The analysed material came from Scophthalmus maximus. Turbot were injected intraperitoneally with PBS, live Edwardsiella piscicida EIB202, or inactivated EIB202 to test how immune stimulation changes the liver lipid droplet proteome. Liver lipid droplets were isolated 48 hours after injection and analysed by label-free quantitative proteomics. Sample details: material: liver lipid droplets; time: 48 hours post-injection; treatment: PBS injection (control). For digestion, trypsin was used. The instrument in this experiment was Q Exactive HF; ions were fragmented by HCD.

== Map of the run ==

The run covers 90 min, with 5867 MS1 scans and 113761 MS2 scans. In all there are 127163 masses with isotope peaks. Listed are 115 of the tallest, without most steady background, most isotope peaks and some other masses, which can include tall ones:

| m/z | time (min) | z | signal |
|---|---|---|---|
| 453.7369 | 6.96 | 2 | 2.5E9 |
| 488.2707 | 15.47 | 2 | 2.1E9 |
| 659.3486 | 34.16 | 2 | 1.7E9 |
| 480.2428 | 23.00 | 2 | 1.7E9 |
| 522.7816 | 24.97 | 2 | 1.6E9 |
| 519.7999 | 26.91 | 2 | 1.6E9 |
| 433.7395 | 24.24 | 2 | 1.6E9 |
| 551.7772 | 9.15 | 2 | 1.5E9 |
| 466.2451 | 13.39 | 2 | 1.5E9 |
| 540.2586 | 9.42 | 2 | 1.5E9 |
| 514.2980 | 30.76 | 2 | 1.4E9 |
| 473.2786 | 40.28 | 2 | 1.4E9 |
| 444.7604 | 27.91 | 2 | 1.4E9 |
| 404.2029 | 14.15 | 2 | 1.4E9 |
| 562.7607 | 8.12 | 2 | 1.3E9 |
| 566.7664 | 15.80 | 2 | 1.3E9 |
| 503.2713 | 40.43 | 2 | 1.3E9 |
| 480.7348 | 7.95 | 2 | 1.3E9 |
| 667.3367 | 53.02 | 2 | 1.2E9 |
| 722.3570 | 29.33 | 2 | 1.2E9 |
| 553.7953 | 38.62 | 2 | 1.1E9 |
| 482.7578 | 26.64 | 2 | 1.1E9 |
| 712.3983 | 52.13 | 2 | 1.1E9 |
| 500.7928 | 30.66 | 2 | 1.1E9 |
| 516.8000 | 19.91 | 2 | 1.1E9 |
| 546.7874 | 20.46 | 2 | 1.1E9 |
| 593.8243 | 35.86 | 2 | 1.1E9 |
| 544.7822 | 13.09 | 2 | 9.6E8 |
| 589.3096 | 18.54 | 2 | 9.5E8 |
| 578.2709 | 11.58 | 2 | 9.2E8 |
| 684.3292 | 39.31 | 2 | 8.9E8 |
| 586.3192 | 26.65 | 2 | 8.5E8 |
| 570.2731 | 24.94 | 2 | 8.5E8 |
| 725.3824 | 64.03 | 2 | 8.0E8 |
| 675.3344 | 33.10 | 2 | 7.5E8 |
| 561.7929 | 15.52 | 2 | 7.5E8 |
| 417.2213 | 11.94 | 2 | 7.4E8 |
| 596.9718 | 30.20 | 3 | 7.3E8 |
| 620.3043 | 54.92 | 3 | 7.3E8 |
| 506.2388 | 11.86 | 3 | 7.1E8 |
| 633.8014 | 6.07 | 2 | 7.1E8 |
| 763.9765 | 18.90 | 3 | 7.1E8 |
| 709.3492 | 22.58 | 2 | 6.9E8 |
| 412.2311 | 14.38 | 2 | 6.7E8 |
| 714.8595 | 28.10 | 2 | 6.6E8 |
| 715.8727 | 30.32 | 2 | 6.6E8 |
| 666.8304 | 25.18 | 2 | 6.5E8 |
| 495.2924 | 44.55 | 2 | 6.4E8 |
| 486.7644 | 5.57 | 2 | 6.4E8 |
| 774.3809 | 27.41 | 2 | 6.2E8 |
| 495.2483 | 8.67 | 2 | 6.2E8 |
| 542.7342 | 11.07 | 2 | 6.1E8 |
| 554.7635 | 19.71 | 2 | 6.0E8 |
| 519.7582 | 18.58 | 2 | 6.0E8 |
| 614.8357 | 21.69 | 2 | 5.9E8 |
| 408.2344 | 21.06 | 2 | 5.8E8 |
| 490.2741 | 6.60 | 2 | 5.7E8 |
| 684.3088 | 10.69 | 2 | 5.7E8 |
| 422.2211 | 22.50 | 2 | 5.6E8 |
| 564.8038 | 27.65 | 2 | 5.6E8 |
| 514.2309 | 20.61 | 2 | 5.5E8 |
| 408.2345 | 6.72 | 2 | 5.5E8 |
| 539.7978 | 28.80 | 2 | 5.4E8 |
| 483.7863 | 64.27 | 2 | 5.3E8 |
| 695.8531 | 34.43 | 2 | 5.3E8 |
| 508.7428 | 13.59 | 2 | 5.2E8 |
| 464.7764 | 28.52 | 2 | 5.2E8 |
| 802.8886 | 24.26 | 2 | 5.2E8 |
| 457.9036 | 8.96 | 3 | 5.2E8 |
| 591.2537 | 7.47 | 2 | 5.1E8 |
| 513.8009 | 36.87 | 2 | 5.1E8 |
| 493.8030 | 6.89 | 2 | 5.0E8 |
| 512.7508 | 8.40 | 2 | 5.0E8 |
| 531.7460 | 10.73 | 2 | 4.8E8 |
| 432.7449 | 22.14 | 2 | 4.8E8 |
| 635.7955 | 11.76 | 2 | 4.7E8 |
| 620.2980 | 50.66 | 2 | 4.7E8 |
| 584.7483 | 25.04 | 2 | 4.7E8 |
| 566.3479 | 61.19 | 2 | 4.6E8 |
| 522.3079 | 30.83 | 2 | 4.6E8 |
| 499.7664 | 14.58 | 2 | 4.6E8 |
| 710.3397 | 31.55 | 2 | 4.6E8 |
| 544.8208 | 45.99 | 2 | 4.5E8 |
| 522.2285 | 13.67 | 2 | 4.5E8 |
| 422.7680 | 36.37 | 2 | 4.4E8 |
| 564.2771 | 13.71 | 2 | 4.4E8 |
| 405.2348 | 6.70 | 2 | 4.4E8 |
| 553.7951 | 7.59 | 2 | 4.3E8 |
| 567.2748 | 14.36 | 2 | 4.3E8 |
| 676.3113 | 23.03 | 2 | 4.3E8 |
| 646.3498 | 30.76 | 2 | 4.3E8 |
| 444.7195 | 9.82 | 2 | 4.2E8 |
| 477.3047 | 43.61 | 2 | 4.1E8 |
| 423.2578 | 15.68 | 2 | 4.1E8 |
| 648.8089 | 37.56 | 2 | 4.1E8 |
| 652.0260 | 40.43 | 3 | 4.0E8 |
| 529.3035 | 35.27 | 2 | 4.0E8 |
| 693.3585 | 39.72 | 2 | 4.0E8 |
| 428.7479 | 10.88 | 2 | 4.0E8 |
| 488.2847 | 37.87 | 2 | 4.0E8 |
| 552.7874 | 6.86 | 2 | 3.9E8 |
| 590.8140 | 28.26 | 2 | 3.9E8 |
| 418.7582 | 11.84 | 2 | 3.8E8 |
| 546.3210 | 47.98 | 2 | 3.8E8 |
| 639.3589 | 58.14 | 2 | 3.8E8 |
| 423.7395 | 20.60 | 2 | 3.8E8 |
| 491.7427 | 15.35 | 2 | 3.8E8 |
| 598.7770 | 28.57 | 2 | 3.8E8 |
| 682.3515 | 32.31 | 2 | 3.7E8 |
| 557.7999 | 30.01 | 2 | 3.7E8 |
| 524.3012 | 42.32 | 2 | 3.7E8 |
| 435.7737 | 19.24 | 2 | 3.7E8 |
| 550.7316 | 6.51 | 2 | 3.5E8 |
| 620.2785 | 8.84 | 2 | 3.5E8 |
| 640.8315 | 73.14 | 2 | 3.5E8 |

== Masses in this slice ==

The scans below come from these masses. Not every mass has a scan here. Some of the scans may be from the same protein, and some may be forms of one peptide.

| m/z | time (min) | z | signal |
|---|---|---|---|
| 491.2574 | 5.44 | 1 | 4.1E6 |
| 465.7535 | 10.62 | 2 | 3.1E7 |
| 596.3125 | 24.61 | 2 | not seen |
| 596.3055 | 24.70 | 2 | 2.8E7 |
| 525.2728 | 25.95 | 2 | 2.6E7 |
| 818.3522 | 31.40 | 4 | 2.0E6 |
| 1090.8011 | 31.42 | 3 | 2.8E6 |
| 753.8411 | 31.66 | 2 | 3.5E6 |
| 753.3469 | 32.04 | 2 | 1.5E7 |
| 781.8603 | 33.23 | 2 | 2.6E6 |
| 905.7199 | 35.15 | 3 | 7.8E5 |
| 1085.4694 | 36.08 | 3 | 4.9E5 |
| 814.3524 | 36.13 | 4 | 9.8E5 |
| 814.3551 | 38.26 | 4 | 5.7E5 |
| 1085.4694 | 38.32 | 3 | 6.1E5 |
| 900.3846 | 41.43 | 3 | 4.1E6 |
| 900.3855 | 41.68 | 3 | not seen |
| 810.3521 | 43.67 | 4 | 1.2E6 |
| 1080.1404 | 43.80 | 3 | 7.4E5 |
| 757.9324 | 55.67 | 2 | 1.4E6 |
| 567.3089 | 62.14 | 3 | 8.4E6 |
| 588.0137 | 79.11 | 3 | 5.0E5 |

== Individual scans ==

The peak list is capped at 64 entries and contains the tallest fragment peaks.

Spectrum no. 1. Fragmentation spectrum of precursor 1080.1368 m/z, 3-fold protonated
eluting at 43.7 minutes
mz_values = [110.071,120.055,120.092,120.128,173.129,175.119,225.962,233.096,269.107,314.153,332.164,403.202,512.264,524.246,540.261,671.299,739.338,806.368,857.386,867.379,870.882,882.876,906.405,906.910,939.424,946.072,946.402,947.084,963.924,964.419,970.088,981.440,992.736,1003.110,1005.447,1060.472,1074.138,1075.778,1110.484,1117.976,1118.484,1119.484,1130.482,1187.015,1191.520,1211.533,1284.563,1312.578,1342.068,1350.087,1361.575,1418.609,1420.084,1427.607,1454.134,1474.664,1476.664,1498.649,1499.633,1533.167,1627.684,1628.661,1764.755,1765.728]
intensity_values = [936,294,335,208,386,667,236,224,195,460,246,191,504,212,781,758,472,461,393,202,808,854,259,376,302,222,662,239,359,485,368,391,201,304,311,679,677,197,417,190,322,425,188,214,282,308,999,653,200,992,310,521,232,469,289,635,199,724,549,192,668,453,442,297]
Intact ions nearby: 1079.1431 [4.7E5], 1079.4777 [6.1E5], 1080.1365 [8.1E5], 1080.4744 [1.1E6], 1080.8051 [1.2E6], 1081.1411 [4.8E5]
Peptide call: MTVAHMWFDNQIHEADTTENQSGASFDR
Probability correct: 99%
From: Sodium/potassium-transporting ATPase subunit alpha-1 (F2P81_002400, A0A6A4TT33)
Peaks accounted for:
110.071,imm. H
175.119,y1
233.096,b2
269.107,int. HM
314.153,b3-18
332.164,b3
403.202,b4
512.264,a5
524.246,y4
540.261,b5
671.299,b6
739.338,y7
806.368,b13(2+)
857.386,b7
870.882,b14(2+)
882.876,y16(2+)
906.405,b15(2+)
906.910,b15(2+) M+1
939.424,y17(2+)
963.924,b16(2+)
964.419,y9-17
981.440,y9
1005.447,b17-18(2+)
1060.472,y19(2+)
1074.138,p-18(3+)
1110.484,y10
1117.976,y20(2+)
1118.484,y20(2+) M+1
1119.484,b9
1191.520,y21(2+)
1211.533,y11
1284.563,y22(2+)
1312.578,y12
1350.087,y23(2+)
1361.575,b11
1418.609,y24(2+)
1427.607,y13
1454.134,y25(2+)
1474.664,b12
1498.649,y14
1627.684,y15
1764.755,y16

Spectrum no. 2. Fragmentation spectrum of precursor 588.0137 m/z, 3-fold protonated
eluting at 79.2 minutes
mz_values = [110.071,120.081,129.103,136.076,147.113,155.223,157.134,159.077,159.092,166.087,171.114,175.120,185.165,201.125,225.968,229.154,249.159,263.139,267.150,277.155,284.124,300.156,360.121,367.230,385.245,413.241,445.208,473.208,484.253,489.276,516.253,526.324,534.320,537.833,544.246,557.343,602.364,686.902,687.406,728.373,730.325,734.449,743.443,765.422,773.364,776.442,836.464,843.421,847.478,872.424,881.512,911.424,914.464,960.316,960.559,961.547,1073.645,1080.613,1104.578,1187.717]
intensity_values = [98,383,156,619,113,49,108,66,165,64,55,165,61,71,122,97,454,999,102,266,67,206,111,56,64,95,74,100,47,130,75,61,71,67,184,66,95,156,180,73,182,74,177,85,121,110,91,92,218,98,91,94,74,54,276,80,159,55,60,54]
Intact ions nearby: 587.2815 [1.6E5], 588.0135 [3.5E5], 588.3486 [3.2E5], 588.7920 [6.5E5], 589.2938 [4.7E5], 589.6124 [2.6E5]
Peptide call: IYIGEIILALEHLHK
Probability correct: 99%
From: Ribosomal protein S6 kinase (rps6ka4, A0A8D3DFK2)
Peaks accounted for:
110.071,imm. H
129.103,y1-18
136.076,imm. Y
147.113,y1
249.159,a2
277.155,b2
300.156,int. IGE
413.241,int. IGEI
534.320,y4
686.902,y12(2+)
687.406,y12(2+) M+1
743.443,y13(2+)
776.442,y6
847.478,y7
881.512,p(2+)
960.559,y8
1073.645,y9

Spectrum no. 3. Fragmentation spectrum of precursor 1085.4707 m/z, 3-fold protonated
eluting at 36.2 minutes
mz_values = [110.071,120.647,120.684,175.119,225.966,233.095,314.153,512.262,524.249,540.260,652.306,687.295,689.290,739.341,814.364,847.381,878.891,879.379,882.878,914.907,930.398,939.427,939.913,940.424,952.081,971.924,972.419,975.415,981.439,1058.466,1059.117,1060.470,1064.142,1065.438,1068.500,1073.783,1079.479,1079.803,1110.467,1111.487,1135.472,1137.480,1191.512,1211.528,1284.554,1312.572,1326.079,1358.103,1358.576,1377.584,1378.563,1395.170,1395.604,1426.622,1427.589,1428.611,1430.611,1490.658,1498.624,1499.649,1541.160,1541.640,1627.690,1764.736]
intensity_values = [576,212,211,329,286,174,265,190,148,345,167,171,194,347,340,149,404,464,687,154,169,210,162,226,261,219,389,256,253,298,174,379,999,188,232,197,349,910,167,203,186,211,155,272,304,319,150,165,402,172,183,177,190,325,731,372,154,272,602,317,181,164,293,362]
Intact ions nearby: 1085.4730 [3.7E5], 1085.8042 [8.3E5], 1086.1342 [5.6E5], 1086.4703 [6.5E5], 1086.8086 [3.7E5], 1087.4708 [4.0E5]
Relative to scan 1, this peptide measures about 16.00 Da heavier. Shared peaks include scan 1's y13, y14, y16, y16(2+), y17(2+), y19(2+), y21(2+) and y22(2+). Shifted by that mass, divided by the ion's charge: that scan's b6 to 687.295, b9 to 1135.472, b11 to 1377.584, b12 to 1490.658, b13(2+) to 814.364.
Peptide call: MTVAHM(ox)WFDNQIHEADTTENQSGASFDR
Probability correct: 99%
From: Sodium/potassium-transporting ATPase subunit alpha-1 (F2P81_002400, A0A6A4TT33)
Peaks accounted for:
110.071,imm. H
175.119,y1
233.095,b2
314.153,b3-18
512.262,a5
524.249,y4
540.260,b5
652.306,y6
687.295,b6
689.290,b11(2+)
739.341,y7
814.364,b13(2+)
878.891,b14(2+)
882.878,y16(2+)
930.398,y17-18(2+)
939.427,y17(2+)
971.924,b16(2+)
972.419,b16(2+) M+1
981.439,y9
1060.470,y19(2+)
1064.142,p-64(3+)
1079.479,p-18(3+)
1079.803,p-17(3+)
1110.467,y10
1135.472,b9
1137.480,b19(2+)
1191.512,y21(2+)
1211.528,y11
1284.554,y22(2+)
1312.572,y12
1377.584,b11
1426.622,y24(2+)
1427.589,y13
1490.658,b12
1498.624,y14
1627.690,b13
1764.736,y16

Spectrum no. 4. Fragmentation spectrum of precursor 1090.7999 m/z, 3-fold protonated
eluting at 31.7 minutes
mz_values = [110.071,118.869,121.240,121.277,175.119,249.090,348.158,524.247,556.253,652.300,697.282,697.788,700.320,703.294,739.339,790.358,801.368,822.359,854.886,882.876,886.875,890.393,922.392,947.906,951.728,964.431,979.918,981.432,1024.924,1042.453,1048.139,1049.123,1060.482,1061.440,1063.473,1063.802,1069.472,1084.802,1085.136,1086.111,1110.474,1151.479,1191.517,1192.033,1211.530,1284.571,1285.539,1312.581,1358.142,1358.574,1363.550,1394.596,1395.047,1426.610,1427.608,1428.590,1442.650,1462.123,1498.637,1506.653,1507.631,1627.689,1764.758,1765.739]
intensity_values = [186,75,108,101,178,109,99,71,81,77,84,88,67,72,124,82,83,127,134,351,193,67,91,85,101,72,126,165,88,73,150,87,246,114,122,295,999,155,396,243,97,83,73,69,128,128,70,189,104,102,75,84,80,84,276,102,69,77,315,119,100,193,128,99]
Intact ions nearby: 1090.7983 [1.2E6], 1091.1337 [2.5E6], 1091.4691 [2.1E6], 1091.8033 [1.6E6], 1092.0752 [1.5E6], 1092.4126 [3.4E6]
Relative to scan 3, the neutral mass is about 15.99 Da heavier. The peaks in common include scan 3's y13, y14, y16, y16(2+), y19(2+), y21(2+), y22(2+) and y24(2+). Moved by the same mass, divided by the ion's charge: that scan's b2 to 249.090, b5 to 556.253, b6 to 703.294, b9 to 1151.479, b11(2+) to 697.282.
Peptide call: M(ox)TVAHM(ox)WFDNQIHEADTTENQSGASFDR
Probability correct: 99%
From: Sodium/potassium-transporting ATPase subunit alpha-1 (F2P81_002400, A0A6A4TT33)
Peaks accounted for:
110.071,imm. H
175.119,y1
249.090,b2
348.158,b3
524.247,y4
556.253,b5
652.300,y6
697.282,b11(2+)
697.788,b11(2+) M+1
703.294,b6
739.339,y7
822.359,b13(2+)
882.876,y16(2+)
886.875,b14(2+)
922.392,b15(2+)
979.918,b16(2+)
981.432,y9
1060.482,y19(2+)
1069.472,p-64(3+)
1084.802,p-18(3+)
1085.136,p-17(3+)
1110.474,y10
1151.479,b9
1191.517,y21(2+)
1211.530,y11
1284.571,y22(2+)
1312.581,y12
1394.596,y24-64(2+)
1426.610,y24(2+)
1427.608,y13
1442.650,b12-64
1462.123,y25(2+)
1498.637,y14
1506.653,b12
1627.689,y15
1764.758,y16

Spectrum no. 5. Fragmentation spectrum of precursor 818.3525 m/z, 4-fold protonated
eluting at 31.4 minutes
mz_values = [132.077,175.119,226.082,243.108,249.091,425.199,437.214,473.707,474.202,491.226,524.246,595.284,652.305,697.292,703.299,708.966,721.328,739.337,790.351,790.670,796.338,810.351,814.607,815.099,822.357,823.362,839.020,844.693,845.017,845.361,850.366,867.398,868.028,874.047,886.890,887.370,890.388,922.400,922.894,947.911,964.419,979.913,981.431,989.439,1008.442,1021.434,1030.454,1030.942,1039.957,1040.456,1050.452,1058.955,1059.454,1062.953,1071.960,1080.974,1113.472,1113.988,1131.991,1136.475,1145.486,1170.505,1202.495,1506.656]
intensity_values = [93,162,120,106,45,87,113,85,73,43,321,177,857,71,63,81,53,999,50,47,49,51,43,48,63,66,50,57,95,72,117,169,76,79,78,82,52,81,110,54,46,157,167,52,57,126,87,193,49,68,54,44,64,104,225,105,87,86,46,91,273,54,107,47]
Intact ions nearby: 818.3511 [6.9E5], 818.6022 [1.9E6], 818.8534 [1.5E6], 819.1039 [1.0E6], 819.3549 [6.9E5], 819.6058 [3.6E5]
The same neutral mass as scan 4, at another charge and at about the same time. The peaks in common include that scan's b14(2+), b15(2+), b16(2+), y1, y4, y6, y7 and y9.
Peptide call: M(ox)TVAHM(ox)WFDNQIHEADTTENQSGASFDR
Probability correct: 99%
From: Sodium/potassium-transporting ATPase subunit alpha-1 (F2P81_002400, A0A6A4TT33)
Peaks accounted for:
175.119,y1
243.108,int. NQ
249.091,b2
425.199,y8-18(2+)
437.214,y3
491.226,y9(2+)
524.246,y4
595.284,y5
652.305,y6
697.292,b11(2+)
703.299,b6
721.328,y7-18
739.337,y7
822.357,b13(2+)
844.693,b21(3+)
850.366,y8-17
867.398,y8
886.890,b14(2+)
922.400,b15(2+)
922.894,b15(2+) M+1
964.419,y9-17
979.913,b16(2+)
981.431,y9
1021.434,b17-18(2+)
1030.454,b17(2+)
1071.960,b18-18(2+)
1080.974,b18(2+)
1136.475,b19-18(2+)
1145.486,b19(2+)
1202.495,b20(2+)
1506.656,b12

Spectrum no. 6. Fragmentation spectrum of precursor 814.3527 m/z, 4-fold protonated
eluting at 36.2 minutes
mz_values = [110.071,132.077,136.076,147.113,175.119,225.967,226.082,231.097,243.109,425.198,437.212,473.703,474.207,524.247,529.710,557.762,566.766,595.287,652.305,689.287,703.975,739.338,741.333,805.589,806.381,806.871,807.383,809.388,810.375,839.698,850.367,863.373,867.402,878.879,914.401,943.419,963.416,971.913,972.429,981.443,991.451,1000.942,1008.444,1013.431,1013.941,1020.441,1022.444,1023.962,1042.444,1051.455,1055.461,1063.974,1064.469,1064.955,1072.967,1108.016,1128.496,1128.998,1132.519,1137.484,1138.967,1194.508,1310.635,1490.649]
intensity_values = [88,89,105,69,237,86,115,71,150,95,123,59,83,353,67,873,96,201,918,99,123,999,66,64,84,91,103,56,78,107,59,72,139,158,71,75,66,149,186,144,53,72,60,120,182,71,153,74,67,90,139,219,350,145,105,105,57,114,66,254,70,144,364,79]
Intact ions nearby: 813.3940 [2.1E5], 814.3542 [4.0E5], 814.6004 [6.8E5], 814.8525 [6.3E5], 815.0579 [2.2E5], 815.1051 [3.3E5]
Same neutral mass as scan 3, in a different charge state and at about the same time. Shared peaks include that scan's b14(2+), b16(2+), b19(2+), y1, y4, y6, y7 and y9.
Peptide call: MTVAHM(ox)WFDNQIHEADTTENQSGASFDR
Probability correct: 65%
Alternatives: M(ox)TVAHMWFDNQIHEADTTENQSGASFDR - 30%
From: Sodium/potassium-transporting ATPase subunit alpha-1 (F2P81_002400, A0A6A4TT33)
Peaks accounted for (top candidate):
110.071,imm. H
175.119,y1
231.097,int. TE
243.109,int. NQ
425.198,y8-18(2+)
437.212,y3
524.247,y4
595.287,y5
652.305,y6
689.287,b11(2+)
739.338,y7
850.367,y8-17
867.402,y8
878.879,b14(2+)
914.401,b15(2+)
963.416,y9-18
971.913,b16(2+)
981.443,y9
1013.431,b17-18(2+)
1013.941,b17-17(2+)
1020.441,b8
1022.444,b17(2+)
1051.455,y19-18(2+)
1063.974,b18-18(2+)
1064.469,b18-17(2+)
1072.967,b18(2+)
1128.496,b19-18(2+)
1128.998,b19-18(2+) M+1
1137.484,b19(2+)
1194.508,b20(2+)
1490.649,b12

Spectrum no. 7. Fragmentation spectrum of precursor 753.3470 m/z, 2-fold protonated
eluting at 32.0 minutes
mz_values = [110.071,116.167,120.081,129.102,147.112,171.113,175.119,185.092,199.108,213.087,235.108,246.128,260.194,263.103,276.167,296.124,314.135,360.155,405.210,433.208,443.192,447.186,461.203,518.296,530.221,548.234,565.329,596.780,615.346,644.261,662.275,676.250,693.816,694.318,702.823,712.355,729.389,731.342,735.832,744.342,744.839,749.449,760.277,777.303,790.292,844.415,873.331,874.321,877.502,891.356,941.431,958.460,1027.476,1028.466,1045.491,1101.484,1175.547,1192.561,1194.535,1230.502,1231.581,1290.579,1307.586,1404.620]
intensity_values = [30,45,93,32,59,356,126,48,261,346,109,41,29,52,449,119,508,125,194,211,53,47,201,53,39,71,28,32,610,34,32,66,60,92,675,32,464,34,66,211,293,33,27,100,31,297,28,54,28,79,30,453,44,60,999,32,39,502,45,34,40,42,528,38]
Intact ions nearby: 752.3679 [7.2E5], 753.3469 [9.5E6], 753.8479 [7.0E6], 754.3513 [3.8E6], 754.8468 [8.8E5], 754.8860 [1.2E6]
Peptide call: TPDFSNDNPLETR
Probability correct: 99%
From: Sodium/potassium-transporting ATPase subunit alpha-1 (F2P81_002400, A0A6A4TT33)
Peaks accounted for:
120.081,imm. F
171.113,a2
175.119,y1
185.092,int. PD-28
199.108,b2
213.087,int. PD
235.108,int. FS
263.103,int. DF
276.167,y2
296.124,b3-18
314.135,b3
360.155,int. PDF
405.210,y3
433.208,a4
443.192,b4-18
447.186,int. PDFS
461.203,b4
518.296,y4
530.221,b5-18
548.234,b5
596.780,y10(2+)
615.346,y5
644.261,b6-18
662.275,b6
693.816,y12-18(2+)
694.318,y12-18(2+) M+1
702.823,y12(2+)
729.389,y6
744.342,p-18(2+)
744.839,p-17(2+)
760.277,b7-17
777.303,b7
844.415,y7
873.331,b8-18
874.321,b8-17
891.356,b8
941.431,y8-17
958.460,y8
1027.476,y9-18
1028.466,y9-17
1045.491,y9
1101.484,b10
1192.561,y10
1307.586,y11

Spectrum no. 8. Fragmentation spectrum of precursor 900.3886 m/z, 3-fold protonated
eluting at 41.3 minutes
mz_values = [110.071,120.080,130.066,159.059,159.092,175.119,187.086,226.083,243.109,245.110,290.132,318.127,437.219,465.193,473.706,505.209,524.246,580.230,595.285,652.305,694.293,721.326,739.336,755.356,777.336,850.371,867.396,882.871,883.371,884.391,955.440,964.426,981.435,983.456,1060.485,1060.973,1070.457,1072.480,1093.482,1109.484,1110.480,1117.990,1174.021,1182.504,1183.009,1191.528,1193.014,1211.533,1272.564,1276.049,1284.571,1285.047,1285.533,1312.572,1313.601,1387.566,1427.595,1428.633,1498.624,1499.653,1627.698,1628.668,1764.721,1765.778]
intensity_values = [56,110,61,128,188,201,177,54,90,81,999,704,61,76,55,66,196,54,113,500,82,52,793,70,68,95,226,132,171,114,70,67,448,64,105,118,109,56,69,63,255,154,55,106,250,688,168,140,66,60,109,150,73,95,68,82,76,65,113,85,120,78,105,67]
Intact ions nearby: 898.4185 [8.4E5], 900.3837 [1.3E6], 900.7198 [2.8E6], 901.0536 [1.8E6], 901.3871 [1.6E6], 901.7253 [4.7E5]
Relative to scan 1, this peptide measures about 539.24 Da lighter. Recurring here: scan 1's y14, y15, y16, y16(2+), y19(2+), y20(2+), y21(2+) and y22(2+). Shifted by that mass, divided by the ion's charge: that scan's b9 to 580.230 (b4 here), b16(2+) to 694.293 (b11(2+) here).
Peptide call: MWFDNQIHEADTTENQSGASFDR
Probability correct: 99%
From: Sodium/potassium-transporting ATPase subunit alpha-1 (F2P81_002400, A0A6A4TT33)
Peaks accounted for:
110.071,imm. H
120.080,imm. F
159.092,imm. W
175.119,y1
243.109,int. NQ
290.132,a2
318.127,b2
437.219,y3
465.193,b3
524.246,y4
580.230,b4
595.285,y5
652.305,y6
694.293,b11(2+)
721.326,y7-18
739.336,y7
850.371,y8-17
867.396,y8
882.871,y16(2+)
883.371,y16(2+) M+1
964.426,y9-17
981.435,y9
1060.485,y19(2+)
1072.480,b8
1109.484,y20-17(2+)
1110.480,y10
1117.990,y20(2+)
1182.504,y21-18(2+)
1183.009,y21-17(2+)
1191.528,y21(2+)
1211.533,y11
1272.564,b10
1276.049,y22-17(2+)
1284.571,y22(2+)
1312.572,y12
1387.566,b11
1427.595,y13
1498.624,y14
1627.698,y15
1764.721,y16

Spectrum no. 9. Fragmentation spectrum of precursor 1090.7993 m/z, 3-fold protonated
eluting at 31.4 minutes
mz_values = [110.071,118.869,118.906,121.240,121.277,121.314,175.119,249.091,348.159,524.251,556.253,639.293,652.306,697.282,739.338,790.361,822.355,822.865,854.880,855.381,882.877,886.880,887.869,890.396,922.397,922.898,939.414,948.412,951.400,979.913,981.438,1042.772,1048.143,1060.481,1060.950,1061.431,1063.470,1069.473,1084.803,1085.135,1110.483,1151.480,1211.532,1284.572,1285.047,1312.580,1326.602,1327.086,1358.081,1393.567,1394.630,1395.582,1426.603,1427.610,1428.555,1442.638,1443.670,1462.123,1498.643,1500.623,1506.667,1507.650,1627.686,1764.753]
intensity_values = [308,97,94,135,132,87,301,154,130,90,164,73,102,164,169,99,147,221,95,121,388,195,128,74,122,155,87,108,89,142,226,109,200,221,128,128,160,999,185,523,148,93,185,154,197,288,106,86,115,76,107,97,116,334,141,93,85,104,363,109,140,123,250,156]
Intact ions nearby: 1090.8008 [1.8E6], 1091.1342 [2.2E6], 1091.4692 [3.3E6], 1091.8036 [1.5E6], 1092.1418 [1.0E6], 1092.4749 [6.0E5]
The same precursor as scan 4 and at about the same time. Recurring here: scan 4's y14, y15, y16, y16(2+), y19(2+), y22(2+), y24(2+) and y25(2+).
Peptide call: M(ox)TVAHM(ox)WFDNQIHEADTTENQSGASFDR
Probability correct: 99%
From: Sodium/potassium-transporting ATPase subunit alpha-1 (F2P81_002400, A0A6A4TT33)
Peaks accounted for:
110.071,imm. H
175.119,y1
249.091,b2
348.159,b3
524.251,y4
556.253,b5
639.293,b6-64
652.306,y6
697.282,b11(2+)
739.338,y7
822.355,b13(2+)
882.877,y16(2+)
886.880,b14(2+)
922.397,b15(2+)
922.898,b15(2+) M+1
939.414,y17(2+)
979.913,b16(2+)
981.438,y9
1060.481,y19(2+)
1069.473,p-64(3+)
1084.803,p-18(3+)
1085.135,p-17(3+)
1110.483,y10
1151.480,b9
1211.532,y11
1284.572,y22(2+)
1312.580,y12
1358.081,y23(2+)
1393.567,b11
1426.603,y24(2+)
1427.610,y13
1462.123,y25(2+)
1498.643,y14
1506.667,b12
1627.686,y15
1764.753,y16

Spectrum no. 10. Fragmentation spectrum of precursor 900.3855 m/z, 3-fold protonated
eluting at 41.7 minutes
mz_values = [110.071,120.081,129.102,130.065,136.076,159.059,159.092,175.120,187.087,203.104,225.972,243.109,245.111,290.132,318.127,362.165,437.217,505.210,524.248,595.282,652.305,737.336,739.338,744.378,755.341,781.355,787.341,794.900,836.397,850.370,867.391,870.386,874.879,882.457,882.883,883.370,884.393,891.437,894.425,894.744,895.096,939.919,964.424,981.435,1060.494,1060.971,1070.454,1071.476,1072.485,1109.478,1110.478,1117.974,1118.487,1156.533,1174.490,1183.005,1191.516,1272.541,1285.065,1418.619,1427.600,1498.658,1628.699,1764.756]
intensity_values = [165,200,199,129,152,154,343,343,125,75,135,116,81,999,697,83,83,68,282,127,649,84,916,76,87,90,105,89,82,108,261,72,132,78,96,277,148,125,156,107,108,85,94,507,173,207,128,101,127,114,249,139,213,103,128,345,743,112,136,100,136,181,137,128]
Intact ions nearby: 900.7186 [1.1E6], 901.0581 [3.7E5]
The same precursor as scan 8 and at about the same time. Shared peaks include scan 8's y8, y9, y10, y13, y16, y16(2+), y20(2+) and y21(2+).
Peptide call: MWFDNQIHEADTTENQSGASFDR
Probability correct: 99%
From: Sodium/potassium-transporting ATPase subunit alpha-1 (F2P81_002400, A0A6A4TT33)
Peaks accounted for:
110.071,imm. H
120.081,imm. F
159.092,imm. W
175.120,y1
203.104,int. TT
243.109,int. NQ
290.132,a2
318.127,b2
437.217,y3
524.248,y4
595.282,y5
652.305,y6
739.338,y7
850.370,y8-17
867.391,y8
882.883,y16(2+)
964.424,y9-17
981.435,y9
1072.485,b8
1109.478,y20-17(2+)
1110.478,y10
1117.974,y20(2+)
1183.005,y21-17(2+)
1191.516,y21(2+)
1272.541,b10
1427.600,y13
1498.658,y14
1764.756,y16

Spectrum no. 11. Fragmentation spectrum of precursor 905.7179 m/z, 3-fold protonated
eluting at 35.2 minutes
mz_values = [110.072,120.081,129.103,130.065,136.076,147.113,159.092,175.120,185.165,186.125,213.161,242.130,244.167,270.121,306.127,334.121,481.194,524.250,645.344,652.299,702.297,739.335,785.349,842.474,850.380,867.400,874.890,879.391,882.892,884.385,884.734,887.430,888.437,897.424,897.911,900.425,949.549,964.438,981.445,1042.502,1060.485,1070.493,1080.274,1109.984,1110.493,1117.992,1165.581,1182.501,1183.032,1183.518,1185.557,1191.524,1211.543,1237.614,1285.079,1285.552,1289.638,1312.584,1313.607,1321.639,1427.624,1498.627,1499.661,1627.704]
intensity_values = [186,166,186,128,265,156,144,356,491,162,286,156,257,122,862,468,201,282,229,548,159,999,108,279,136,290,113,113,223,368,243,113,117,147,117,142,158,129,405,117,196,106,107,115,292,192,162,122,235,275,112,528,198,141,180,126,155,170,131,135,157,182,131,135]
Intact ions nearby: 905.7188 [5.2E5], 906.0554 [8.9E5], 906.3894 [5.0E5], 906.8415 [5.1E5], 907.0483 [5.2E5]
Against scan 8, this peptide measures about 15.99 Da heavier. Recurring here: scan 8's y11, y12, y13, y14, y15, y19(2+), y20(2+) and y21(2+). Moved by the same mass, divided by the ion's charge: that scan's b2 to 334.121, b11(2+) to 702.297.
Peptide call: M(ox)WFDNQIHEADTTENQSGASFDR
Probability correct: 90%
Alternatives: MW(ox)FDNQIHEADTTENQSGASFDR - 5%
From: Sodium/potassium-transporting ATPase subunit alpha-1 (F2P81_002400, A0A6A4TT33)
Peaks accounted for (top candidate):
110.072,imm. H
120.081,imm. F
159.092,imm. W
175.120,y1
306.127,a2
334.121,b2
481.194,b3
524.250,y4
652.299,y6
702.297,b11(2+)
739.335,y7
850.380,y8-17
867.400,y8
882.892,y16(2+)
964.438,y9-17
981.445,y9
1060.485,y19(2+)
1110.493,y10
1117.992,y20(2+)
1182.501,y21-18(2+)
1183.032,y21-17(2+)
1191.524,y21(2+)
1211.543,y11
1312.584,y12
1427.624,y13
1498.627,y14
1627.704,y15

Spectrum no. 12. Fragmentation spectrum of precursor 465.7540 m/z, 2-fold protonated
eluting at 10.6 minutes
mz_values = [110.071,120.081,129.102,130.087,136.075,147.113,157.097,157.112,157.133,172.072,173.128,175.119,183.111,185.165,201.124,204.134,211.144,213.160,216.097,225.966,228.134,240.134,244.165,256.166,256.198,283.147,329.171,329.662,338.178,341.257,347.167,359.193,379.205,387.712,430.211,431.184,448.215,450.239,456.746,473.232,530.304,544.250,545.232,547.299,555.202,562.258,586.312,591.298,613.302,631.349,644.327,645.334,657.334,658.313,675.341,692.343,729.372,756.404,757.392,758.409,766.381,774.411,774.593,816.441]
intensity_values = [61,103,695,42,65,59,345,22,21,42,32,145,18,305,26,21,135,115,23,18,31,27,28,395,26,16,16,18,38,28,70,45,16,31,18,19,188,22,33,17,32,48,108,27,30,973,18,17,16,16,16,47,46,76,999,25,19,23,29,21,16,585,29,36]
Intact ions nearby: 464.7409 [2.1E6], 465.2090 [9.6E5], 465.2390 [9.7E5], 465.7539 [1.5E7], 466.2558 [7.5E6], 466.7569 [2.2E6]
Peptide call: GVVINTGDR
Probability correct: 99%
From: Sodium/potassium-transporting ATPase subunit alpha-1 (F2P81_002400, A0A6A4TT33)
Peaks accounted for:
129.102,a2
157.097,b2
175.119,y1
185.165,int. VI-28
213.160,int. VI
216.097,y4-17(2+)
228.134,int. IN
256.166,b3
329.171,y6-18(2+)
329.662,y6-17(2+)
338.178,y6(2+)
347.167,y3
387.712,y7(2+)
431.184,y4-17
448.215,y4
456.746,p-18(2+)
544.250,y5-18
545.232,y5-17
562.258,y5
657.334,y6-18
658.313,y6-17
675.341,y6
756.404,y7-18
774.411,y7

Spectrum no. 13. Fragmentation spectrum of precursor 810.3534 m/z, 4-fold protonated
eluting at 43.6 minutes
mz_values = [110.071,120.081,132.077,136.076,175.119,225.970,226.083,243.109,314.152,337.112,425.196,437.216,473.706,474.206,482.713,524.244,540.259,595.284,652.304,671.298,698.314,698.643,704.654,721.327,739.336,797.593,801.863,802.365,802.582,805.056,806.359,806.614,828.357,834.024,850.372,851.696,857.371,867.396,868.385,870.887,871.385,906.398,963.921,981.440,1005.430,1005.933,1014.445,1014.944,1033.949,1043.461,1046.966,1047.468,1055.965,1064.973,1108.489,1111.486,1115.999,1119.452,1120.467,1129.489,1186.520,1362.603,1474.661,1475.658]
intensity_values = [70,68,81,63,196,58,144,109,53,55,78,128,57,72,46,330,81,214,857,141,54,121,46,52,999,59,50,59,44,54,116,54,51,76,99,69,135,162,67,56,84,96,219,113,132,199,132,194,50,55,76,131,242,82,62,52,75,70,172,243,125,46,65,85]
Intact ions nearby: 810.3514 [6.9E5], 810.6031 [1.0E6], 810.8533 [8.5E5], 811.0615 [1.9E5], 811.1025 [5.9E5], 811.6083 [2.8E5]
Same neutral mass as scan 1, at another charge and at about the same time. Shared peaks include that scan's b13(2+), b14(2+), b15(2+), b16(2+), y1, y4, y7 and y9.
Peptide call: MTVAHMWFDNQIHEADTTENQSGASFDR
Probability correct: 99%
From: Sodium/potassium-transporting ATPase subunit alpha-1 (F2P81_002400, A0A6A4TT33)
Peaks accounted for:
110.071,imm. H
120.081,imm. F
175.119,y1
243.109,int. NQ
314.152,b3-18
425.196,y8-18(2+)
437.216,y3
482.713,y9-17(2+)
524.244,y4
540.259,b5
595.284,y5
652.304,y6
671.298,b6
721.327,y7-18
739.336,y7
806.359,b13(2+)
834.024,b21(3+)
850.372,y8-17
857.371,b7
867.396,y8
870.887,b14(2+)
871.385,b14(2+) M+1
906.398,b15(2+)
963.921,b16(2+)
981.440,y9
1005.430,b17-18(2+)
1005.933,b17-17(2+)
1014.445,b17(2+)
1014.944,b17(2+) M+1
1055.965,b18-18(2+)
1064.973,b18(2+)
1120.467,b19-18(2+)
1129.489,b19(2+)
1186.520,b20(2+)
1474.661,b12
1475.658,b12 M+1

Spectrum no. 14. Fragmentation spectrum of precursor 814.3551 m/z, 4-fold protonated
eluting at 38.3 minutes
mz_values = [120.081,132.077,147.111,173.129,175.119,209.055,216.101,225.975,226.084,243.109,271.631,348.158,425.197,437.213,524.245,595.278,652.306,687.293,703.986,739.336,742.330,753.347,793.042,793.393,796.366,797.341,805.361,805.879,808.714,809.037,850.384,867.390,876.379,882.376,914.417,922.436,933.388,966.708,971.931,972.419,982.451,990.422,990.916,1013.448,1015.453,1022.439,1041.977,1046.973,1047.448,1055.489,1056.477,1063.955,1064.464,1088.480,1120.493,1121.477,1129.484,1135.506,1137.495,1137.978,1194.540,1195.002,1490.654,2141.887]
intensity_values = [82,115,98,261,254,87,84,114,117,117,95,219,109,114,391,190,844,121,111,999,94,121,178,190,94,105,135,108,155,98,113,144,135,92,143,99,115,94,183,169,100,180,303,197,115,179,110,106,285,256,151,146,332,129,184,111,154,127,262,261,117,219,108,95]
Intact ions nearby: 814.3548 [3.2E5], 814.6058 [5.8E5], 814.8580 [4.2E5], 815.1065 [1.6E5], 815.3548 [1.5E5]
Same neutral mass as scan 3, in a different charge state, but 2 min later. A modification may sit on another residue here, which would move the fragments between the two sites. Recurring here: scan 3's b6, b12, b19(2+), y1, y4, y6 and y7.
Peptide call: M(ox)TVAHMWFDNQIHEADTTENQSGASFDR
Probability correct: 85%
Alternatives: MTVAHM(ox)WFDNQIHEADTTENQSGASFDR - 15%
From: Sodium/potassium-transporting ATPase subunit alpha-1 (F2P81_002400, A0A6A4TT33)
Peaks accounted for (top candidate):
120.081,imm. F
175.119,y1
243.109,int. NQ
348.158,b3
425.197,y8-18(2+)
437.213,y3
524.245,y4
595.278,y5
652.306,y6
687.293,b6
739.336,y7
805.361,b13-18(2+)
867.390,y8
1013.448,b17-18(2+)
1022.439,b17(2+)
1063.955,b18-18(2+)
1064.464,b18-17(2+)
1137.495,b19(2+)
1490.654,b12

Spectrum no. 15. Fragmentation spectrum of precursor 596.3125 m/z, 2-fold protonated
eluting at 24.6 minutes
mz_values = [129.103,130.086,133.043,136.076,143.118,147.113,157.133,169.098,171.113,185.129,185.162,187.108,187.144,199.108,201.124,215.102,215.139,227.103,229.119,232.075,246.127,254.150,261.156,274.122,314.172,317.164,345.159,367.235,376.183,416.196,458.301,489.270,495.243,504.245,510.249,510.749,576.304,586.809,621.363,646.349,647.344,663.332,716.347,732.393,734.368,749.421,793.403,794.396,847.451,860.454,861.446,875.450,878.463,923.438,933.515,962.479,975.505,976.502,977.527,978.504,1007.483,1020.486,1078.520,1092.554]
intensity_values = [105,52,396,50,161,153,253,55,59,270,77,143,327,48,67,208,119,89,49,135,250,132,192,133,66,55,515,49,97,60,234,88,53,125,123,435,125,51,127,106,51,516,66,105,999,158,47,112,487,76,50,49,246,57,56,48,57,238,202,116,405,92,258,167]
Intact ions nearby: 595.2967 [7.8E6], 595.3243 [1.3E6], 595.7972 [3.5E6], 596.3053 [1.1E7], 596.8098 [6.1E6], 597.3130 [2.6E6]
Peptide call: IAC(cam)LASSLDGGK
Probability correct: 90%
From: Sodium/potassium-transporting ATPase subunit alpha-1 (F2P81_002400, A0A6A4TT33)
Peaks accounted for:
129.103,y1-18
130.086,y1-17
133.043,imm. C(cam)
147.113,y1
157.133,a2
185.129,b2
187.108,y2-17
201.124,int. SL
229.119,int. LD
232.075,int. AC(cam)
246.127,int. C(cam)L-28
261.156,y3
274.122,int. C(cam)L
317.164,a3
345.159,b3
376.183,y4
416.196,int. AC(cam)LA
489.270,y5
495.243,y10-18(2+)
504.245,y10(2+)
576.304,y6
663.332,y7
734.368,y8
847.451,y9
1007.483,y10
1078.520,y11

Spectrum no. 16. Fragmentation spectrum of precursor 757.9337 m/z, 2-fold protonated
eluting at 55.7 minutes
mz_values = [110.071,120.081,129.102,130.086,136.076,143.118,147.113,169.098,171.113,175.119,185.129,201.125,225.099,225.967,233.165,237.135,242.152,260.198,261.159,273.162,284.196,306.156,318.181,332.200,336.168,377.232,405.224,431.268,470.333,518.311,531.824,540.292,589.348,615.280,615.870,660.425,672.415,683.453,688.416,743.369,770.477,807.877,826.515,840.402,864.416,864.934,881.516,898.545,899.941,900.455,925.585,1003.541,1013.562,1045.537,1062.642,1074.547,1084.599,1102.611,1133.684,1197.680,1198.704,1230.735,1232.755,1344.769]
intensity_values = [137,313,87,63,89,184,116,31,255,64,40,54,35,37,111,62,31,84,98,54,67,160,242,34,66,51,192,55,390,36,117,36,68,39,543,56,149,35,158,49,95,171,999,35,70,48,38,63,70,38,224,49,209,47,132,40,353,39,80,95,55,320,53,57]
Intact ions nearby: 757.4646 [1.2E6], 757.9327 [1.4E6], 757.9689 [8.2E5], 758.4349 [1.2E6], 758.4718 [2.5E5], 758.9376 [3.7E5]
Peptide call: AVFLADQSNVPILK
Probability correct: 99%
From: Sodium/potassium-transporting ATPase subunit alpha-1 (F2P81_002400, A0A6A4TT33)
Peaks accounted for:
120.081,imm. F
129.102,y1-18
130.086,y1-17
143.118,a2
147.113,y1
171.113,b2
260.198,y2
318.181,b3
332.200,int. FLA
377.232,y7-17(2+)
431.268,b4
470.333,y4
683.453,y6
770.477,y7
881.516,y8-17
898.545,y8
1013.562,y9
1045.537,b10
1084.599,y10
1197.680,y11
1344.769,y12

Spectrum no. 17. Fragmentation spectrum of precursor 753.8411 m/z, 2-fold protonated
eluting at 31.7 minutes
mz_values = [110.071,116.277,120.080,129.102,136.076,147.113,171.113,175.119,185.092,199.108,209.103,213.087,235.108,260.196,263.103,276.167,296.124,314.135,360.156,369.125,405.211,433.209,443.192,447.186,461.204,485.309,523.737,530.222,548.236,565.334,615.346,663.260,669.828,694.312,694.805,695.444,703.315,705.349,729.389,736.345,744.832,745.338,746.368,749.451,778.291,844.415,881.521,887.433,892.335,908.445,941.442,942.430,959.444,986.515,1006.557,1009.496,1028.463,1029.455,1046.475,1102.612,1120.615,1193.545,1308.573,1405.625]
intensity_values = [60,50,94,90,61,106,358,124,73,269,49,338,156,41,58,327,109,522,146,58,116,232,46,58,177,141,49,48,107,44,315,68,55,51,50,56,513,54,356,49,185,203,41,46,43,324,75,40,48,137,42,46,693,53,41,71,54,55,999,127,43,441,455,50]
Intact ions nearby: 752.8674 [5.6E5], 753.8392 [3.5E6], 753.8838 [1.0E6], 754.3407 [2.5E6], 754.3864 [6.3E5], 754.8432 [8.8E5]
Relative to scan 7, the neutral mass is about 0.99 Da heavier. The peaks in common include scan 7's b4, b5, y1, y2, y3, y5, y6 and y7. Moved by the same mass: that scan's b6 to 663.260, b7 to 778.291, b8 to 892.335, y8 to 959.444, y9 to 1046.475.
Peptide call: TPDFSN(deam)DNPLETR
Probability correct: 99%
From: Sodium/potassium-transporting ATPase subunit alpha-1 (F2P81_002400, A0A6A4TT33)
Peaks accounted for:
120.080,imm. F
171.113,a2
175.119,y1
185.092,int. PD-28
199.108,b2
213.087,int. PD
235.108,int. FS
263.103,int. DF
276.167,y2
296.124,b3-18
314.135,b3
360.156,int. PDF
405.211,y3
433.209,a4
443.192,b4-18
447.186,int. PDFS
461.204,b4
523.737,y9(2+)
530.222,b5-18
548.236,b5
615.346,y5
663.260,b6
694.312,y12-18(2+)
694.805,y12-17(2+)
703.315,y12(2+)
729.389,y6
744.832,p-18(2+)
745.338,p-18(2+) M+1
778.291,b7
844.415,y7
892.335,b8
941.442,y8-18
959.444,y8
1028.463,y9-18
1029.455,y9-17
1046.475,y9
1193.545,y10
1308.573,y11
1405.625,y12

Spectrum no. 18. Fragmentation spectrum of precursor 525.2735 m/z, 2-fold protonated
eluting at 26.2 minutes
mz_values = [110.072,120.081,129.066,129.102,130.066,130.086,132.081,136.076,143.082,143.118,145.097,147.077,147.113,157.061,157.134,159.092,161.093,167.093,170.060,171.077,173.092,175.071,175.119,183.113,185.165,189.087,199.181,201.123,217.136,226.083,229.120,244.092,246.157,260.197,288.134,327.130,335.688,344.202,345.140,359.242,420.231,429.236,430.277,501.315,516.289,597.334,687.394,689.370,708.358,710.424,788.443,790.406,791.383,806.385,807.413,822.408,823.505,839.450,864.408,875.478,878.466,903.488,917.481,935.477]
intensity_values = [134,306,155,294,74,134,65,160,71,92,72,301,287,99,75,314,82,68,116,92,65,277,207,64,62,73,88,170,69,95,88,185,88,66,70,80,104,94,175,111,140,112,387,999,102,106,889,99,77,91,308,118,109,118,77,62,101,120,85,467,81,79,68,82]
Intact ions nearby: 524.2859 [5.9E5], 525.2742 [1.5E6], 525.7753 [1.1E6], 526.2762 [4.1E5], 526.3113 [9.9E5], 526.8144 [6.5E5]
Peptide call: SSSTWAALAR
Probability correct: 99%
From: Sodium/potassium-transporting ATPase subunit alpha-1 (F2P81_002400, A0A6A4TT33)
Peaks accounted for:
143.082,int. AA
147.077,a2
157.061,b2-18
159.092,imm. W
161.093,int. ST-28
171.077,int. ST-18
175.071,b2
175.119,y1
189.087,int. ST
244.092,b3-18
246.157,y2
288.134,int. TW
335.688,y6-17(2+)
344.202,y6(2+)
345.140,b4-18
359.242,y3
429.236,y8-18(2+)
430.277,y4
501.315,y5
687.394,y6
788.443,y7
875.478,y8

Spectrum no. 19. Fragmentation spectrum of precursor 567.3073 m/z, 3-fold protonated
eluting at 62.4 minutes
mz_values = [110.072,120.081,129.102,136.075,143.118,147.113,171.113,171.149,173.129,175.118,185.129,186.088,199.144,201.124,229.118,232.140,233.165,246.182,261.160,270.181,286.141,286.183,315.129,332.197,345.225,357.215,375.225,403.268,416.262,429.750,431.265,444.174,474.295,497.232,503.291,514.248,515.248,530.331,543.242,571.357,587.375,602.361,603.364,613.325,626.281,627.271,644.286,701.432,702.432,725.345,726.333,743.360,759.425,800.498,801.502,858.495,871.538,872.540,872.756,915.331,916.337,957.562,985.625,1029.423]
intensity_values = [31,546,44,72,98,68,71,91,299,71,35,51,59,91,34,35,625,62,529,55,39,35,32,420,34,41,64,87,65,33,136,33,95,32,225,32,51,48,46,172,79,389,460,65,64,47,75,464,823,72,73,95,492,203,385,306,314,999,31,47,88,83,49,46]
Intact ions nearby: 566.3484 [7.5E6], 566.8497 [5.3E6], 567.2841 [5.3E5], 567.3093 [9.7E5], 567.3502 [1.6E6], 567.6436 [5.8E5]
Peptide call: SINAEEVVVGDLVEVK
Probability correct: 99%
From: Sodium/potassium-transporting ATPase subunit alpha-1 (F2P81_002400, A0A6A4TT33)
Peaks accounted for:
129.102,y1-18
147.113,y1
173.129,a2
201.124,b2
246.182,y2
286.141,int. GDL
315.129,int. NAE
357.215,y3-18
375.225,y3
429.750,y8(2+)
444.174,int. NAEE
474.295,y4
497.232,b5-18
515.248,b5
587.375,y5
626.281,b6-18
627.271,b6-17
644.286,b6
725.345,b7-18
726.333,b7-17
743.360,b7
759.425,y7
858.495,y8
957.562,y9
Likely interfering peptide: FLAVVVSALGR/2 at m/z 566.35, with y1 175.118, y2 232.140, b2 261.160, b3 332.197, y3 345.225, y4 416.262, b4 431.265, y5 503.291, b5 530.331, y6 602.361, y7 701.432, y8 800.498, y9 871.538

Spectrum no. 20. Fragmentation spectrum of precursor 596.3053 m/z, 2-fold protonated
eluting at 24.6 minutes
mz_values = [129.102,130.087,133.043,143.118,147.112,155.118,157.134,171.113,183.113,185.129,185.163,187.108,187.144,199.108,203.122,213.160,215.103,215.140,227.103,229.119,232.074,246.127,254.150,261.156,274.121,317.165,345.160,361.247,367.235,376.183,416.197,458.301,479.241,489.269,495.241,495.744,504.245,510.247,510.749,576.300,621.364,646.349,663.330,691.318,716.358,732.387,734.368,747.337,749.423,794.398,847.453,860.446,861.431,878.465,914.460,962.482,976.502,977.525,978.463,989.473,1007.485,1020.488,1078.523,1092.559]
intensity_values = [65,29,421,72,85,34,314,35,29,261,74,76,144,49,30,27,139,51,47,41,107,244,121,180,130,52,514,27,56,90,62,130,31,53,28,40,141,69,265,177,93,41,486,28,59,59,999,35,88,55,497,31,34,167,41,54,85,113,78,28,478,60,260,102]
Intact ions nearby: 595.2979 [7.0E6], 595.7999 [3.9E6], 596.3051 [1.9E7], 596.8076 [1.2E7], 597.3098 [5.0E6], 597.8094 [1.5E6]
The same precursor as scan 15 and at about the same time. The peaks in common include that scan's y5, y6, y7, y8, y9, y10, y10(2+) and y11.
Peptide call: IAC(cam)LASSLDGGK
Probability correct: 99%
From: Sodium/potassium-transporting ATPase subunit alpha-1 (F2P81_002400, A0A6A4TT33)
Peaks accounted for:
129.102,y1-18
130.087,y1-17
133.043,imm. C(cam)
147.112,y1
157.134,a2
185.129,b2
187.108,y2-17
229.119,int. LD
232.074,int. AC(cam)
246.127,int. C(cam)L-28
261.156,y3
274.121,int. C(cam)L
317.165,a3
345.160,b3
376.183,y4
416.197,int. AC(cam)LA
489.269,y5
495.241,y10-18(2+)
504.245,y10(2+)
576.300,y6
663.330,y7
716.358,y8-18
734.368,y8
847.453,y9
989.473,y10-18
1007.485,y10
1078.523,y11

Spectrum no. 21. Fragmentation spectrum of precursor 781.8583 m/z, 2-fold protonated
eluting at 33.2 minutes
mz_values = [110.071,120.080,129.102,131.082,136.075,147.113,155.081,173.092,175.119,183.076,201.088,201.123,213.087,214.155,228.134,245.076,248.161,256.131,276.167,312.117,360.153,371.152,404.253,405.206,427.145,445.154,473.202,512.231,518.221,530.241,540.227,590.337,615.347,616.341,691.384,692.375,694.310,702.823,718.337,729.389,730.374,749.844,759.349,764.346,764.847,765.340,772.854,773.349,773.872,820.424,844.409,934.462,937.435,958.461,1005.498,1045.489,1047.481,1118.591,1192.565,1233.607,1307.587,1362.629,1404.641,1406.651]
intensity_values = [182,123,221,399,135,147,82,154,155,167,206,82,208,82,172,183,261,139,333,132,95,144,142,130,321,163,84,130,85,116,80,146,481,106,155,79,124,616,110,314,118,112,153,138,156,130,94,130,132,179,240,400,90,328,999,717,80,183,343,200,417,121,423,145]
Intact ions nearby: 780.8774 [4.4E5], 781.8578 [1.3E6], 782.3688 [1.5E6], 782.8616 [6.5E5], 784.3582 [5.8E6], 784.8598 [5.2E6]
Relative to scan 7, the neutral mass is about 57.02 Da heavier. Shared peaks include scan 7's y5, y6, y7, y8, y9, y10, y11 and y12(2+). Shifted by that mass: that scan's b2 to 256.131, b3 to 371.152, b4 to 518.221.
Peptide call: (cam)-TPDFSNDNPLETR
Probability correct: 85%
From: Sodium/potassium-transporting ATPase subunit alpha-1 (F2P81_002400, A0A6A4TT33)
Peaks accounted for:
120.080,imm. F
131.082,a1
175.119,y1
213.087,int. PD
228.134,a2
256.131,b2
276.167,y2
360.153,int. PDF
371.152,b3
405.206,y3
518.221,b4
615.347,y5
694.310,y12-17(2+)
702.823,y12(2+)
729.389,y6
772.854,p-18(2+)
773.349,p-17(2+)
844.409,y7
958.461,y8
1045.489,y9
1192.565,y10
1307.587,y11
1404.641,y12

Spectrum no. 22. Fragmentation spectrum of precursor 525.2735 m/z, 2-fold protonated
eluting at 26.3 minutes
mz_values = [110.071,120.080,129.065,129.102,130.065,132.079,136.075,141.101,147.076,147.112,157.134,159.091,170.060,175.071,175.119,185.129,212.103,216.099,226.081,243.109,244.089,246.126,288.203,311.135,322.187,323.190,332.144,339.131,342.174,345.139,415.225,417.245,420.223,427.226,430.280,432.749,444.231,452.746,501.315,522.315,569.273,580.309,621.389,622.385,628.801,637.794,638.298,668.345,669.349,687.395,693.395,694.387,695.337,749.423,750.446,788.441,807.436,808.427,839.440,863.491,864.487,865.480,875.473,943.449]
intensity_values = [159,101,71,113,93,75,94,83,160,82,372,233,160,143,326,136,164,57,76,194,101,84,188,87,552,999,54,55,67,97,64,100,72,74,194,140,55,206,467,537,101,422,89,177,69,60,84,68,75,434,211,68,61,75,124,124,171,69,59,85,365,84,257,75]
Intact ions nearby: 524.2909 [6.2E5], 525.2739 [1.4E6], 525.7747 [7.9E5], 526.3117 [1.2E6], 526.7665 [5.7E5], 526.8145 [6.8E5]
Same precursor as scan 18 and at about the same time. The peaks in common include scan 18's b2, y1, y4, y5, y6, y7 and y8.
Peptide call: SSSTWAALAR
Probability correct: 99%
From: Sodium/potassium-transporting ATPase subunit alpha-1 (F2P81_002400, A0A6A4TT33)
Peaks accounted for:
147.076,a2
159.091,imm. W
175.071,b2
175.119,y1
345.139,b4-18
430.280,y4
501.315,y5
687.395,y6
788.441,y7
875.473,y8
Likely interfering peptide: SGPNIYELR/2 at m/z 524.77, with y2 288.203, y3 417.245, y4 580.309, y5 693.395, y6 807.436

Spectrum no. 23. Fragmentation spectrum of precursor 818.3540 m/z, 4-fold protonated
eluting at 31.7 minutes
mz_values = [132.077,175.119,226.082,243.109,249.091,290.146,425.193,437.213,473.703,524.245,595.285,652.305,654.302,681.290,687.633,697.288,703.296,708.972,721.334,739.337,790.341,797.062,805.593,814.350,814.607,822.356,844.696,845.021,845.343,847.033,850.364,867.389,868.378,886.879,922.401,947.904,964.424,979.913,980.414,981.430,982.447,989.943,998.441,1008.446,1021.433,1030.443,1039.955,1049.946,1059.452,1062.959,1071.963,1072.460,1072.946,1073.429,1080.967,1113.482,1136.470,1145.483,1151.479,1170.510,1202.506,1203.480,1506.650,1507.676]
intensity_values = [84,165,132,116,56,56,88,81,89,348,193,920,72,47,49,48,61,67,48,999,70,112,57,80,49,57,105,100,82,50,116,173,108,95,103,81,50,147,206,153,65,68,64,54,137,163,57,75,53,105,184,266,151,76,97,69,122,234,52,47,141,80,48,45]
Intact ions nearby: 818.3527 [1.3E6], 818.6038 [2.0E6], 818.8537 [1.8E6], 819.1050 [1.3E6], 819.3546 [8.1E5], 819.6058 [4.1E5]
Same precursor as scan 5 and at about the same time. The peaks in common include scan 5's y1, y3, y4, y5, y6, y7, y8 and y9.
Peptide call: M(ox)TVAHM(ox)WFDNQIHEADTTENQSGASFDR
Probability correct: 99%
From: Sodium/potassium-transporting ATPase subunit alpha-1 (F2P81_002400, A0A6A4TT33)
Peaks accounted for:
175.119,y1
243.109,int. NQ
249.091,b2
290.146,y2
425.193,y8-18(2+)
437.213,y3
524.245,y4
595.285,y5
652.305,y6
697.288,b11(2+)
703.296,b6
721.334,y7-18
739.337,y7
814.350,y15(2+)
822.356,b13(2+)
844.696,b21(3+)
850.364,y8-17
867.389,y8
886.879,b14(2+)
922.401,b15(2+)
964.424,y9-17
979.913,b16(2+)
980.414,b16(2+) M+1
981.430,y9
1021.433,b17-18(2+)
1030.443,b17(2+)
1071.963,b18-18(2+)
1072.460,b18-17(2+)
1080.967,b18(2+)
1136.470,b19-18(2+)
1145.483,b19(2+)
1151.479,b9
1202.506,b20(2+)
1506.650,b12

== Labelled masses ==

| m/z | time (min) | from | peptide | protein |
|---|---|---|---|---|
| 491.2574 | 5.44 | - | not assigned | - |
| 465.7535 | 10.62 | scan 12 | GVVINTGDR | Sodium/potassium-transporting ATPase subunit alpha-1 (A0A6A4TT33) |
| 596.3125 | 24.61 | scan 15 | IAC(cam)LASSLDGGK | Sodium/potassium-transporting ATPase subunit alpha-1 (A0A6A4TT33) |
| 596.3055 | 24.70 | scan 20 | IAC(cam)LASSLDGGK | Sodium/potassium-transporting ATPase subunit alpha-1 (A0A6A4TT33) |
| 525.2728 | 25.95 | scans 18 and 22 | SSSTWAALAR | Sodium/potassium-transporting ATPase subunit alpha-1 (A0A6A4TT33) |
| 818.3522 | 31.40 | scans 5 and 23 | M(ox)TVAHM(ox)WFDNQIHEADTTENQSGASFDR | Sodium/potassium-transporting ATPase subunit alpha-1 (A0A6A4TT33) |
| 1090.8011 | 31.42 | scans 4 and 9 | M(ox)TVAHM(ox)WFDNQIHEADTTENQSGASFDR | Sodium/potassium-transporting ATPase subunit alpha-1 (A0A6A4TT33) |
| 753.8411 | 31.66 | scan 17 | TPDFSN(deam)DNPLETR | Sodium/potassium-transporting ATPase subunit alpha-1 (A0A6A4TT33) |
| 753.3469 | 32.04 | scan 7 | TPDFSNDNPLETR | Sodium/potassium-transporting ATPase subunit alpha-1 (A0A6A4TT33) |
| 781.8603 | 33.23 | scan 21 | (cam)-TPDFSNDNPLETR | Sodium/potassium-transporting ATPase subunit alpha-1 (A0A6A4TT33) |
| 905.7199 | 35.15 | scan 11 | M(ox)WFDNQIHEADTTENQSGASFDR (site uncertain) | Sodium/potassium-transporting ATPase subunit alpha-1 (A0A6A4TT33) |
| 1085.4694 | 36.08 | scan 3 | MTVAHM(ox)WFDNQIHEADTTENQSGASFDR | Sodium/potassium-transporting ATPase subunit alpha-1 (A0A6A4TT33) |
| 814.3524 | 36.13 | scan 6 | MTVAHM(ox)WFDNQIHEADTTENQSGASFDR (site uncertain) | Sodium/potassium-transporting ATPase subunit alpha-1 (A0A6A4TT33) |
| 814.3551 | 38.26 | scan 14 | M(ox)TVAHMWFDNQIHEADTTENQSGASFDR (site uncertain) | Sodium/potassium-transporting ATPase subunit alpha-1 (A0A6A4TT33) |
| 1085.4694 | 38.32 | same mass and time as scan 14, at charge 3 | M(ox)TVAHMWFDNQIHEADTTENQSGASFDR (site uncertain) | Sodium/potassium-transporting ATPase subunit alpha-1 (A0A6A4TT33) |
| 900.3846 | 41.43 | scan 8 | MWFDNQIHEADTTENQSGASFDR | Sodium/potassium-transporting ATPase subunit alpha-1 (A0A6A4TT33) |
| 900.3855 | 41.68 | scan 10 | MWFDNQIHEADTTENQSGASFDR | Sodium/potassium-transporting ATPase subunit alpha-1 (A0A6A4TT33) |
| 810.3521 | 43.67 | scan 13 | MTVAHMWFDNQIHEADTTENQSGASFDR | Sodium/potassium-transporting ATPase subunit alpha-1 (A0A6A4TT33) |
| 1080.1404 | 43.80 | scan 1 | MTVAHMWFDNQIHEADTTENQSGASFDR | Sodium/potassium-transporting ATPase subunit alpha-1 (A0A6A4TT33) |
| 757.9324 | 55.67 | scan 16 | AVFLADQSNVPILK | Sodium/potassium-transporting ATPase subunit alpha-1 (A0A6A4TT33) |
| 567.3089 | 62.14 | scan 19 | SINAEEVVVGDLVEVK | Sodium/potassium-transporting ATPase subunit alpha-1 (A0A6A4TT33) |
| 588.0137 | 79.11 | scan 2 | IYIGEIILALEHLHK | rps6ka4 |

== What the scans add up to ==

- Scans 1, 3, 4, 5, 6, 7, 8, 9, 10, 11, 12, 13, 14, 15, 16, 17, 18, 19, 20, 21, 22 and 23: 8 peptides of Sodium/potassium-transporting ATPase subunit alpha-1 (F2P81_002400, A0A6A4TT33). These scans cover residues 196-211, 245-257, 273-281, 287-298, 403-440 and 448-461 of its 2083 residues.